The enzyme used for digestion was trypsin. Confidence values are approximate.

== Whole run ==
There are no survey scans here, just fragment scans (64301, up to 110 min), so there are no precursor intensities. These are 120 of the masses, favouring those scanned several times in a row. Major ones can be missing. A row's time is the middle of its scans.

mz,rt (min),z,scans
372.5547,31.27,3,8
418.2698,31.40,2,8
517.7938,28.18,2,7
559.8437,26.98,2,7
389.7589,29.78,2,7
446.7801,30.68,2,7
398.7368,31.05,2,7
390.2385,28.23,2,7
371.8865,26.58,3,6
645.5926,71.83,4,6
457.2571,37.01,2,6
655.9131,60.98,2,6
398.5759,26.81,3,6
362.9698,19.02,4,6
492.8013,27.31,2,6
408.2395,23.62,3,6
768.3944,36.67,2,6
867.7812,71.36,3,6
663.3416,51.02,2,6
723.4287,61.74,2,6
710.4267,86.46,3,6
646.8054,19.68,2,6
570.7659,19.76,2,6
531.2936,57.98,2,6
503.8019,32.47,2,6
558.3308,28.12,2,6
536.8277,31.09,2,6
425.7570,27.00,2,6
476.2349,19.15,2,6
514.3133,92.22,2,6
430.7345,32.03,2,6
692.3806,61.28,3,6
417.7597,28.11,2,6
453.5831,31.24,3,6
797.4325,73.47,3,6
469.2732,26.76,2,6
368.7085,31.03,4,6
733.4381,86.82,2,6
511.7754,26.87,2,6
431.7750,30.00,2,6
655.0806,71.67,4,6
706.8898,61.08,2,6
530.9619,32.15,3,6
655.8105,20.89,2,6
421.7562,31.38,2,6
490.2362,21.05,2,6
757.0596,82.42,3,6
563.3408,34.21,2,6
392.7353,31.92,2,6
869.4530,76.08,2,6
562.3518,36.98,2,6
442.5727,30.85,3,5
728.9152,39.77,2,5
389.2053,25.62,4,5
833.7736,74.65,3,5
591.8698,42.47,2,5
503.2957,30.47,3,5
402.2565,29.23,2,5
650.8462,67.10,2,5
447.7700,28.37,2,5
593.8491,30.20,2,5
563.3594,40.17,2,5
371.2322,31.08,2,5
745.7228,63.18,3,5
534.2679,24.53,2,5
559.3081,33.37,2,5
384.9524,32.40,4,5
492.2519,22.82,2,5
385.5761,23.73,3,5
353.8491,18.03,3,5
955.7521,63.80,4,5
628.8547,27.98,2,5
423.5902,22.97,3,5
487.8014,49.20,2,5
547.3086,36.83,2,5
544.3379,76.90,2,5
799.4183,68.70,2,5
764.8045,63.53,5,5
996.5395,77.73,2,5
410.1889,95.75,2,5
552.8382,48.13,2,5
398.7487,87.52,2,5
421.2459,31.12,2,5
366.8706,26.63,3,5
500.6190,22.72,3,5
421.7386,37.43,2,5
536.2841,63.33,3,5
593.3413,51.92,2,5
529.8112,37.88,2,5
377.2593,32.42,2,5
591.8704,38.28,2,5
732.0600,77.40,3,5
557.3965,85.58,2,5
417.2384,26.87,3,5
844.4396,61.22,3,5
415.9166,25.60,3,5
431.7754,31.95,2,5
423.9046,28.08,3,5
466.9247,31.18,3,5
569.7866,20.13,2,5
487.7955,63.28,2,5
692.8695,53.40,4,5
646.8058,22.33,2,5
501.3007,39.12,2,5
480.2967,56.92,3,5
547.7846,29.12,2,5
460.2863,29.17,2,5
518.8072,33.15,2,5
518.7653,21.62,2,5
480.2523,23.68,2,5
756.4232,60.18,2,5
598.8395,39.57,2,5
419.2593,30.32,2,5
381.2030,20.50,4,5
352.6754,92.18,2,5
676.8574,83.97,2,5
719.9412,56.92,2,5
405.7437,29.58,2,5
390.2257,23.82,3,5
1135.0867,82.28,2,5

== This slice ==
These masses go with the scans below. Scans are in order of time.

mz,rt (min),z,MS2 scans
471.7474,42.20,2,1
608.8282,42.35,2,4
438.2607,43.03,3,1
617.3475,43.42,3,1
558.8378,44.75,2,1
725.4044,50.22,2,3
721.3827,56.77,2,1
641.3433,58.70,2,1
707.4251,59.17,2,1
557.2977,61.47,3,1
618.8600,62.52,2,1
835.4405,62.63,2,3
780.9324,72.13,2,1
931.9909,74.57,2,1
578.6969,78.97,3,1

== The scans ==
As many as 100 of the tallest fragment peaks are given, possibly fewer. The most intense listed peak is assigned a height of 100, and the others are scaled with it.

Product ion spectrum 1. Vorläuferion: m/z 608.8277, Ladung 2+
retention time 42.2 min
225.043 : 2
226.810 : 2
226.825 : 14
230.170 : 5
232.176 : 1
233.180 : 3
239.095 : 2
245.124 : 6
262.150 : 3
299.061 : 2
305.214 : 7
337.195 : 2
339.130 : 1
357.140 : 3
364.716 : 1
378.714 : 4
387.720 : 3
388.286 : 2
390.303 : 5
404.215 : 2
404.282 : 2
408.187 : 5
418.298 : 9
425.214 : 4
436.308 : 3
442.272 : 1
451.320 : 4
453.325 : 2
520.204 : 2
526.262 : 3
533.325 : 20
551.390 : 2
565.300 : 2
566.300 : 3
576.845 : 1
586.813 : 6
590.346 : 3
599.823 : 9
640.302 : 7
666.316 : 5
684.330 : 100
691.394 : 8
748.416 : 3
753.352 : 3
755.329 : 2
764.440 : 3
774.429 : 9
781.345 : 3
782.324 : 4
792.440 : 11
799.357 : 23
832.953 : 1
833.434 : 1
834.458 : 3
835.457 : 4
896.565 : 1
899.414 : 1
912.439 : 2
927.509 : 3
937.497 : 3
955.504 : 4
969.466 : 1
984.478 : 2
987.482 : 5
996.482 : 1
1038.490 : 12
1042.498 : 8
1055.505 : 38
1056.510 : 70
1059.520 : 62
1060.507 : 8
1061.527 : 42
Leading candidate: [TMTpro]-LN[Deamidated]GTTYSR
Assignment confidence: 99%
Peaks accounted for: y2 262.150, y3 425.214, y4 526.262, y6 684.330, y7 799.357, b1 418.298, b2 533.325, b3 590.346, b4 691.394, b5 792.440, b6 955.504, y2-NH3 245.124, y3-NH3 408.187, y6-H2O 666.316, y7-H2O 781.345, y7-NH3 782.324, b5-H2O 774.429, b6-H2O 937.497, a1 390.303, a6 927.509, p-H2O++ 599.823, cleaved tag 305.214

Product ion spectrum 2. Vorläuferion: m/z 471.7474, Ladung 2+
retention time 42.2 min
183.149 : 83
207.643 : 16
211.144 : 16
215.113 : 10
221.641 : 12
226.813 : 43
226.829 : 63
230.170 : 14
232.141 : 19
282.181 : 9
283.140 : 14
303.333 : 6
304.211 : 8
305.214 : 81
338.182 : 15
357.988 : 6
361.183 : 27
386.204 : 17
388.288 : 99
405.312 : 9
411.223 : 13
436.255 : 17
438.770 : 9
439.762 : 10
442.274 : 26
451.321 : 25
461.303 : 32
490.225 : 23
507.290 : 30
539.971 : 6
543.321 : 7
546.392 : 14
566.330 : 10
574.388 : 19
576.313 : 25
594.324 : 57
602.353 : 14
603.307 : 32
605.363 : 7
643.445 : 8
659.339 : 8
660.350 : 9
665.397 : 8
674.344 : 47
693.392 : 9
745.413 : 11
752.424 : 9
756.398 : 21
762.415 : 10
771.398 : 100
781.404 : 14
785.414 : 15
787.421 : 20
Leading candidate: unassigned

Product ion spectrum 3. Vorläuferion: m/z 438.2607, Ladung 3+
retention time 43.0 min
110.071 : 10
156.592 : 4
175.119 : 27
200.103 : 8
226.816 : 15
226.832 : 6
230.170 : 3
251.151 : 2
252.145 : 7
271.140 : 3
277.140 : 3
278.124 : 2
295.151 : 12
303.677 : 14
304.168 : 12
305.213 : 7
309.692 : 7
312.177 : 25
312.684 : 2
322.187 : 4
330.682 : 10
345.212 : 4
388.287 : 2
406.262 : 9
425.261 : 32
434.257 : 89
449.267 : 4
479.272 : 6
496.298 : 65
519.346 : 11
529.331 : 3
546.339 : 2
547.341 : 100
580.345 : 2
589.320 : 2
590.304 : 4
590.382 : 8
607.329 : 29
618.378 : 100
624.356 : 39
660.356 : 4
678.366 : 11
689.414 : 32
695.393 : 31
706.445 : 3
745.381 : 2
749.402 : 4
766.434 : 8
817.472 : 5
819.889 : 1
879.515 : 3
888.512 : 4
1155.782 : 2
Leading candidate: [TMTpro]-ELAAQAIHR
Assignment confidence: 99%
Peaks accounted for: y1 175.119, y2 312.177, y2++ 156.592, y3 425.261, y4 496.298, y5 624.356, y5++ 312.684, y6 695.393, y7 766.434, y8 879.515, b1 434.257, b2 547.341, b3 618.378, b4 689.414, b5 817.472, b6 888.512, y2-NH3 295.151, y4-NH3 479.272, y5-NH3 607.329, y5-NH3++ 304.168, y6-NH3 678.366, y7-NH3 749.402, b2-H2O 529.331, a1 406.262, a2 519.346, a3 590.382, int(AQ) 200.103, int(IH) 251.151, int(AAQ) 271.140, int(AIH) 322.187, immonium H 110.071, cleaved tag 305.213

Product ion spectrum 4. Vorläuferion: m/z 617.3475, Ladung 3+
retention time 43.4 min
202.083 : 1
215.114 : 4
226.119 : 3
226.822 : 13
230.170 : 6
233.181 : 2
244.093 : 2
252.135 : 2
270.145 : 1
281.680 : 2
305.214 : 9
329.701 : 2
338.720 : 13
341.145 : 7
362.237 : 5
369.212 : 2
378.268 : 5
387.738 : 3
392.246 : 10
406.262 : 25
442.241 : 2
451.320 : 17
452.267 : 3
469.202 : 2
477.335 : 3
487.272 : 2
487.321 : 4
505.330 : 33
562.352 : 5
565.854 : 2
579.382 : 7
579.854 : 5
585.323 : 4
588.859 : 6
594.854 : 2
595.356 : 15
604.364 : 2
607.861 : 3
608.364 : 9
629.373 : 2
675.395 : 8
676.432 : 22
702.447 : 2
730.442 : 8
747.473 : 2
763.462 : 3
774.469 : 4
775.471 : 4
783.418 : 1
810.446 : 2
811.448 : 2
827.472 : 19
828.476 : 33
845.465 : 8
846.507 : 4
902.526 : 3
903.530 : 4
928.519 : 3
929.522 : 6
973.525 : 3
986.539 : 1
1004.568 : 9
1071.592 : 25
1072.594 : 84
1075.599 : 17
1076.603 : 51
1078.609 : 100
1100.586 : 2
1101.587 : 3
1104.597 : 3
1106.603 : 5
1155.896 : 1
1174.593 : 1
Leading candidate: [TMTpro]-SLPQDQNSPQK[TMTpro]
Assignment confidence: 99%
Peaks accounted for: y1 451.320, y2 579.382, y3 676.432, y3++ 338.720, y4 763.462, b1 392.246, b2 505.330, b4 730.442, b5 845.465, b6 973.525, b8 1174.593, y2-NH3 562.352, y2-NH3++ 281.680, b2-H2O 487.321, a2 477.335, a4 702.447, int(PQD) 341.145, int(PQDQ) 469.202, cleaved tag 305.214

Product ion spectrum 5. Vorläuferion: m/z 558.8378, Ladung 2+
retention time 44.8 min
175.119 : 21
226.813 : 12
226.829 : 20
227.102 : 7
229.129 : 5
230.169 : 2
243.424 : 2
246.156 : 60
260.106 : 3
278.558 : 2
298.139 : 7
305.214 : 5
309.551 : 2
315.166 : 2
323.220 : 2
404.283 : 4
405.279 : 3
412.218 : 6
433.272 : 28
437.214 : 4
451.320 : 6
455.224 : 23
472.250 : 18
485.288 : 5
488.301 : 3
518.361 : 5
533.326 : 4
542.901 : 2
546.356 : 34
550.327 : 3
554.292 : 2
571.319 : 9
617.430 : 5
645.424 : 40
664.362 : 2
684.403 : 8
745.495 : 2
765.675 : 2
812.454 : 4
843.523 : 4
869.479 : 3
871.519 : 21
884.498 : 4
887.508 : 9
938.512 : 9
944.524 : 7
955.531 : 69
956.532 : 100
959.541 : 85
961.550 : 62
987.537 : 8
Leading candidate: [TMTpro]-QIVPEAR
Assignment confidence: 95%
Peaks accounted for: y1 175.119, y2 246.156, y4 472.250, y5 571.319, y6 684.403, b1 433.272, b2 546.356, b3 645.424, b5 871.519, y2-NH3 229.129, y4-NH3 455.224, y5-NH3 554.292, a1 405.279, a2 518.361, a3 617.430, a5 843.523, p-NH3++ 550.327, int(PEA) 298.139, cleaved tag 305.214

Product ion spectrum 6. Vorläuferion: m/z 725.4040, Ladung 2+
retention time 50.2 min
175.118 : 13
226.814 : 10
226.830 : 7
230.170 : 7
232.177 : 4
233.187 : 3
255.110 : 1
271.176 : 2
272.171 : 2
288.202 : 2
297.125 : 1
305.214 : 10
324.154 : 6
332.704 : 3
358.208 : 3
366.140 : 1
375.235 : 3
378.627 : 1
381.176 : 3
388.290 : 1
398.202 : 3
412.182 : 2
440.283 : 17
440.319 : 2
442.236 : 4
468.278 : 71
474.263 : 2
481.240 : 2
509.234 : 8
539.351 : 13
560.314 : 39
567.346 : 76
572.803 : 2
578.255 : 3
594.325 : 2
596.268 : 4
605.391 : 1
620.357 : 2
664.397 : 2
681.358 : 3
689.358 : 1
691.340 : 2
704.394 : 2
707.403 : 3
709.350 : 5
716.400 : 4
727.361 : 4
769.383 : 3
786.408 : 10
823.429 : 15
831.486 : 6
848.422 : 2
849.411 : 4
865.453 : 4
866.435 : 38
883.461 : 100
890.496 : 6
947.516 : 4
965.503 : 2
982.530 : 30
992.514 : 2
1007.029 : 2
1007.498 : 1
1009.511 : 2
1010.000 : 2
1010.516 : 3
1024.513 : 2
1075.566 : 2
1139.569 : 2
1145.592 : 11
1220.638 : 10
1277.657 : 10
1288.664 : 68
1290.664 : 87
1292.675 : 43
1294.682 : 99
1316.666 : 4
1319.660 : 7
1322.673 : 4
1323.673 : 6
Leading candidate: [TMTpro]-YVPPEGQSLR
Assignment confidence: 99%
Peaks accounted for: y1 175.118, y2 288.202, y3 375.235, y5 560.314, y6 689.358, y7 786.408, y8 883.461, y8++ 442.236, y9 982.530, b1 468.278, b2 567.346, b3 664.397, b5 890.496, b6 947.516, b7 1075.566, y2-NH3 271.176, y3-NH3 358.208, y7-NH3 769.383, y8-H2O 865.453, y8-NH3 866.435, y9-NH3 965.503, a1 440.283, a2 539.351, p-H2O++ 716.400, int(PPE) 324.154, int(PPEG) 381.176, int(PEGQ) 412.182, int(PPEGQ) 509.234, int(PPEGQS) 596.268, cleaved tag 305.214

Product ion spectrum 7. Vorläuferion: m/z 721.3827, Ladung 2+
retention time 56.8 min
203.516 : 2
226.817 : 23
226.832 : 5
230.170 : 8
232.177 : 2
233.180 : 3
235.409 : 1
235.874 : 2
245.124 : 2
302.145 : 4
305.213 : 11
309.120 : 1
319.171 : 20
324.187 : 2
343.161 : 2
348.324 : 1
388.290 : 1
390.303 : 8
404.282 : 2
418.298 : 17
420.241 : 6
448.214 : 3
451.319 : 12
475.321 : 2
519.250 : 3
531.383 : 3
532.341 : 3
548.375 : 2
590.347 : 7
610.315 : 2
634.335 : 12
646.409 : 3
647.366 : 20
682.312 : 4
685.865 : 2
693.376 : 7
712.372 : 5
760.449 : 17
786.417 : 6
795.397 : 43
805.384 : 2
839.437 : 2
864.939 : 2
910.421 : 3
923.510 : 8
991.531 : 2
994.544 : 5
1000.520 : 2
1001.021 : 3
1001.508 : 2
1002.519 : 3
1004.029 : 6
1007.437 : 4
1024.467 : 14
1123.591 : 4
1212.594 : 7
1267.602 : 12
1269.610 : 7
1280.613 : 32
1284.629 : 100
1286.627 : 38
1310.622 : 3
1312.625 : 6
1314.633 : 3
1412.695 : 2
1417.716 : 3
Leading candidate: [TMTpro]-INDLYAEGSR
Assignment confidence: 99%
Peaks accounted for: y3 319.171, y4 448.214, y5 519.250, y6 682.312, y7 795.397, y8 910.421, y9 1024.467, b1 418.298, b2 532.341, b3 647.366, b4 760.449, b5 923.510, b6 994.544, b7 1123.591, y2-NH3 245.124, y3-NH3 302.145, y9-NH3 1007.437, a1 390.303, p-H2O++ 712.372, int(NDL) 343.161, cleaved tag 305.213

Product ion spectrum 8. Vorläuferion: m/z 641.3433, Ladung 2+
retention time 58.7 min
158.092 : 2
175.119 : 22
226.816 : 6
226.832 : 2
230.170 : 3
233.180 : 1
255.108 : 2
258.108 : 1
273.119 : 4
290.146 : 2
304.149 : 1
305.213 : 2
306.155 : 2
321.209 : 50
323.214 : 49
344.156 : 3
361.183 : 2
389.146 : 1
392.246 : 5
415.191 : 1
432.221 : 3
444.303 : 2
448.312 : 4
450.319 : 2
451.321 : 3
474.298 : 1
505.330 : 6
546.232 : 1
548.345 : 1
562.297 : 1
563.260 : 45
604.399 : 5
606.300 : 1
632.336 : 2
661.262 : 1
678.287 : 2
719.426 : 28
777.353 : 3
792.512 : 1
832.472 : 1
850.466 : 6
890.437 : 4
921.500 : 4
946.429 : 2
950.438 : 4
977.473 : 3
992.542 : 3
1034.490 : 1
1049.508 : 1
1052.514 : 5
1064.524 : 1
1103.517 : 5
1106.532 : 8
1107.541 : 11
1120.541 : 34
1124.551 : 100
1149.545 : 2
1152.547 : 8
Leading candidate: [TMTpro]-SLVDMAADR
Assignment confidence: 99%
Peaks accounted for: y1 175.119, y2 290.146, y3 361.183, y4 432.221, y5 563.260, y6 678.287, y7 777.353, y8 890.437, b1 392.246, b2 505.330, b3 604.399, b4 719.426, b5 850.466, b6 921.500, b7 992.542, y1-NH3 158.092, y2-NH3 273.119, y3-NH3 344.156, y4-NH3 415.191, y5-NH3 546.232, y6-NH3 661.262, p-H2O++ 632.336, int(AAD) 258.108, int(DMAA) 389.146, cleaved tag 305.213

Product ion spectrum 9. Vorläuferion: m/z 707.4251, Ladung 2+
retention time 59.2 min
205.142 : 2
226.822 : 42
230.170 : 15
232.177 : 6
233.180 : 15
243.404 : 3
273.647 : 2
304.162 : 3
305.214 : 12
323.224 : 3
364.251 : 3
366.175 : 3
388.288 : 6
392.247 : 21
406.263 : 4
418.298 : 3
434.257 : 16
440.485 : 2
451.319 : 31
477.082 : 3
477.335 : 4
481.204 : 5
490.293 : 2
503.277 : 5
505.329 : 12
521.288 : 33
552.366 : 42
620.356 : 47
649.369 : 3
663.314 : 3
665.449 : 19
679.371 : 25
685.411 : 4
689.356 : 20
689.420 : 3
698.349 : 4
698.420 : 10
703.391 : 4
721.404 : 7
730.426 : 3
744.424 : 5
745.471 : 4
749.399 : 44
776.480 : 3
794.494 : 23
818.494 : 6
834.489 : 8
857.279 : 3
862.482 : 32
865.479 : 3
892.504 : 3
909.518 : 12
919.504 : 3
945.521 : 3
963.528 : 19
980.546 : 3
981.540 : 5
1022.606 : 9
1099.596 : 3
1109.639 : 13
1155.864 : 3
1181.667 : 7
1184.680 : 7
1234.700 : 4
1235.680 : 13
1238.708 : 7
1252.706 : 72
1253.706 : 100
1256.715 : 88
Leading candidate: [TMTpro]-SLDEITK[TMTpro]
Assignment confidence: 99%
Peaks accounted for: y1 451.319, y2 552.366, y3 665.449, y4 794.494, y5 909.518, y6 1022.606, b1 392.247, b2 505.329, b3 620.356, b4 749.399, b5 862.482, b6 963.528, y4-H2O 776.480, b6-H2O 945.521, a1 364.251, a2 477.335, a4 721.404, a5 834.489, p-H2O++ 698.420, cleaved tag 305.214

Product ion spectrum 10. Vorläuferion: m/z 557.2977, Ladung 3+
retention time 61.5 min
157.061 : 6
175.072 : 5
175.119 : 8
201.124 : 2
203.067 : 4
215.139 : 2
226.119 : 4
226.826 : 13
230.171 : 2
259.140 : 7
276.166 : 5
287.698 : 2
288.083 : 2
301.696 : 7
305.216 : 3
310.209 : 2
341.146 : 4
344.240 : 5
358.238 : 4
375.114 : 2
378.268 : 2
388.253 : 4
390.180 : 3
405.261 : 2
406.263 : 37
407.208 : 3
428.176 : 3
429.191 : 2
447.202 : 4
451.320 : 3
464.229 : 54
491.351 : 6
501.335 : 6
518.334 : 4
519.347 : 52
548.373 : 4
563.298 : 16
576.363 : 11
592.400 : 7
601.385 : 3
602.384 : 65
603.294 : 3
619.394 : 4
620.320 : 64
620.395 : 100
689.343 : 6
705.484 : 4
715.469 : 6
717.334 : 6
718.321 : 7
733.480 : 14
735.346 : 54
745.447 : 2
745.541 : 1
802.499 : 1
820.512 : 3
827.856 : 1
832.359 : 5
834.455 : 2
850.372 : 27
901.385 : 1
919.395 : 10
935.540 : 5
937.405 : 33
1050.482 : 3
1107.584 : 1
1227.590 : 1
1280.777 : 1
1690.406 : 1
Leading candidate: [TMTpro]-TLTISDN[Deamidated]GVGMTR
Assignment confidence: 99%
Peaks accounted for: y1 175.119, y2 276.166, y3 407.208, y4 464.229, y5 563.298, y6 620.320, y7 735.346, y8 850.372, y9 937.405, y10 1050.482, b1 406.263, b2 519.347, b3 620.395, b4 733.480, b5 820.512, b6 935.540, b8 1107.584, y2-NH3 259.140, y3-NH3 390.180, y4-NH3 447.202, y6-NH3 603.294, y7-H2O 717.334, y7-NH3 718.321, y8-H2O 832.359, y9-H2O 919.395, b2-H2O 501.335, b3-H2O 602.384, b4-H2O 715.469, b5-H2O 802.499, a1 378.268, a2 491.351, a3 592.400, a4 705.484, int(SD-CO) 175.072, int(IS) 201.124, int(SD) 203.067, int(LT) 215.139, int(DN[Deamidated]G) 288.083, int(SDN[Deamidated]G) 375.114, cleaved tag 305.216

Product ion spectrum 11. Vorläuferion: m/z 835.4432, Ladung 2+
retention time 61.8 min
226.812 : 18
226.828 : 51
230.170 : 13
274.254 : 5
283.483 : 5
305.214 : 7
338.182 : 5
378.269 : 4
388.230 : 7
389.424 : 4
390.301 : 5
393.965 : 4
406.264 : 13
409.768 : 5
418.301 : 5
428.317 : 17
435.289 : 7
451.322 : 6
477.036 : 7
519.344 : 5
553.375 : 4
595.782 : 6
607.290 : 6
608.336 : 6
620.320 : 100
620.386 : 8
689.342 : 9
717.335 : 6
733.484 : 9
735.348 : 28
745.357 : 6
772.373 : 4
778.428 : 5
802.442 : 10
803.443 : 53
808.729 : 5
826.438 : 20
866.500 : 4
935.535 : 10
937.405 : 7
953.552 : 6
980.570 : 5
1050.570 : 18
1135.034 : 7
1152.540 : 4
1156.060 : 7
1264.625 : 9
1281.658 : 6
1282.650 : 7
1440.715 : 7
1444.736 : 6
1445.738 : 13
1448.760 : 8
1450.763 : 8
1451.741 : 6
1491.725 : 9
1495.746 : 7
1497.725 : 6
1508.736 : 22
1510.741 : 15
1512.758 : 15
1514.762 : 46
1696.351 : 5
The same neutral mass as scan 10, in a different charge state and at about the same time. The peaks in common include scan 10's b1, b2, b3, b4, b6, y6, y7 and y9.
Leading candidate: [TMTpro]-TLTISDN[Deamidated]GVGMTR
Assignment confidence: 99%
Peaks accounted for: y6 620.320, y7 735.348, y9 937.405, y12 1264.625, b1 406.264, b2 519.344, b3 620.386, b4 733.484, b6 935.535, b7 1050.570, b12 1495.746, y7-H2O 717.335, a1 378.269, p-H2O++ 826.438, cleaved tag 305.214

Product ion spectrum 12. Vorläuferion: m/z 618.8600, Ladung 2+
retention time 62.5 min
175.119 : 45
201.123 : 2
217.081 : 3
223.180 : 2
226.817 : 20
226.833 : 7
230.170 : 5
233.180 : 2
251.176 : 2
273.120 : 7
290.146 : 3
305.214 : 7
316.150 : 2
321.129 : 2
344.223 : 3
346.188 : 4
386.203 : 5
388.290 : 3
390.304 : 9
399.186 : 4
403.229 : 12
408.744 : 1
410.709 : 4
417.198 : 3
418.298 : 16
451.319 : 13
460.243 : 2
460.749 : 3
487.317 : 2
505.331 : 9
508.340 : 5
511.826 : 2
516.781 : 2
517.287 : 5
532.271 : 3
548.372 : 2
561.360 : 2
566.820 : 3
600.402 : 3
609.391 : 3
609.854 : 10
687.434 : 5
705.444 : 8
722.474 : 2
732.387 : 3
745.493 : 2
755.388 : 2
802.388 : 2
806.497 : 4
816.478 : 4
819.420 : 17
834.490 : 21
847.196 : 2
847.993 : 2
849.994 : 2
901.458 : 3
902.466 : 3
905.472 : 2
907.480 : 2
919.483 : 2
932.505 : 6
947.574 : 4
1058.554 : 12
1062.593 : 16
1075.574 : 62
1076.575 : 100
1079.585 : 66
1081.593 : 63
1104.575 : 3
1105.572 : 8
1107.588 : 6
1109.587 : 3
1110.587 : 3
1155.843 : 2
Leading candidate: [TMTpro]-ISISEIDR
Assignment confidence: 99%
Peaks accounted for: y1 175.119, y2 290.146, y3 403.229, y4 532.271, y6 732.387, y7 819.420, b1 418.298, b2 505.331, b4 705.444, b5 834.490, b6 947.574, b7 1062.593, y2-NH3 273.120, y3-NH3 386.203, y7-NH3 802.388, b2-H2O 487.317, b3-H2O 600.402, b4-H2O 687.434, b5-H2O 816.478, a1 390.304, a5 806.497, p-H2O++ 609.854, int(SISE) 417.198, cleaved tag 305.214

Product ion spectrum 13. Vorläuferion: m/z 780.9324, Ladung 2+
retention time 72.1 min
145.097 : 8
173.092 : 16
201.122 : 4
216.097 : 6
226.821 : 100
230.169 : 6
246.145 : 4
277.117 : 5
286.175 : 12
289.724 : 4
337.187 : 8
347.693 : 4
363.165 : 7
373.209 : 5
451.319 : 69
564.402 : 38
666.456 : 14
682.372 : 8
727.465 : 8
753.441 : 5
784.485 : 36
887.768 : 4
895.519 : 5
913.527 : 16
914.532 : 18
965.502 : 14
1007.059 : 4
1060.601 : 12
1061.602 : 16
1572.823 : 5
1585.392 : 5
Leading candidate: TAISQFEGYIK[TMTpro]
Assignment confidence: 99%
Peaks accounted for: y1 451.319, y2 564.402, y3 727.465, y4 784.485, y5 913.527, y6 1060.601, b2 173.092, b3 286.175, b4 373.209, y5-H2O 895.519, a2 145.097, int(IS) 201.122, int(SQ) 216.097, int(FE) 277.117, int(SQF) 363.165, y5 isotope 914.532

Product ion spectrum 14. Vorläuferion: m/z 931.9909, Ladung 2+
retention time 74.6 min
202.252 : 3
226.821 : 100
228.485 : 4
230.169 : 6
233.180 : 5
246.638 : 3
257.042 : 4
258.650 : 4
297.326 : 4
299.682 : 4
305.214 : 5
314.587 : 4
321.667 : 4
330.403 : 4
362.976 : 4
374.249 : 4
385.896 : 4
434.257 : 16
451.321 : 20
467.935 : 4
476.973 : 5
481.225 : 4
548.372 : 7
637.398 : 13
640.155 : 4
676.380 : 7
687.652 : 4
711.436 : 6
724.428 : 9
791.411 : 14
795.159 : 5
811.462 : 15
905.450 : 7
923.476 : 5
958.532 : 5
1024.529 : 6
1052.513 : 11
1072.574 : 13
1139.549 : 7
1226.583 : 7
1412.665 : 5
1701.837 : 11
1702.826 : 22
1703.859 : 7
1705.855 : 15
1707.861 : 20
Leading candidate: [TMTpro]-ELEDNFSSWK[TMTpro]
Assignment confidence: 99%
Peaks accounted for: y1 451.321, y2 637.398, y3 724.428, y4 811.462, y5 958.532, y6 1072.574, b1 434.257, b3 676.380, b4 791.411, b5 905.450, b6 1052.513, b7 1139.549, b8 1226.583, b9 1412.665, a6 1024.529, p-NH3++ 923.476, cleaved tag 305.214

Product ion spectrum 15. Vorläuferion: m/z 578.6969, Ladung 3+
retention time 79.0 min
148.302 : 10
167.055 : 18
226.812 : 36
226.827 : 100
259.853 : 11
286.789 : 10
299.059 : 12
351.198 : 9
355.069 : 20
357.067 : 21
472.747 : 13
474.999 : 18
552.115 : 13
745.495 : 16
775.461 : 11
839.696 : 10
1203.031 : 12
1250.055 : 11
Leading candidate: none found

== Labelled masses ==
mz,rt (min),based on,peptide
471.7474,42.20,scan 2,not assigned
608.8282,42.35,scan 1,[TMTpro]-LN[Deamidated]GTTYSR
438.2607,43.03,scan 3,[TMTpro]-ELAAQAIHR
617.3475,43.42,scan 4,[TMTpro]-SLPQDQNSPQK[TMTpro]
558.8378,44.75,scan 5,[TMTpro]-QIVPEAR
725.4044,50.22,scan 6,[TMTpro]-YVPPEGQSLR
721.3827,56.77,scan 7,[TMTpro]-INDLYAEGSR
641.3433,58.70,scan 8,[TMTpro]-SLVDMAADR
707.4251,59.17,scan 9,[TMTpro]-SLDEITK[TMTpro]
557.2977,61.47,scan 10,[TMTpro]-TLTISDN[Deamidated]GVGMTR
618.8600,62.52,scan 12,[TMTpro]-ISISEIDR
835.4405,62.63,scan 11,[TMTpro]-TLTISDN[Deamidated]GVGMTR
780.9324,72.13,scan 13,TAISQFEGYIK[TMTpro]
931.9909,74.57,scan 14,[TMTpro]-ELEDNFSSWK[TMTpro]
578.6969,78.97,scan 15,not assigned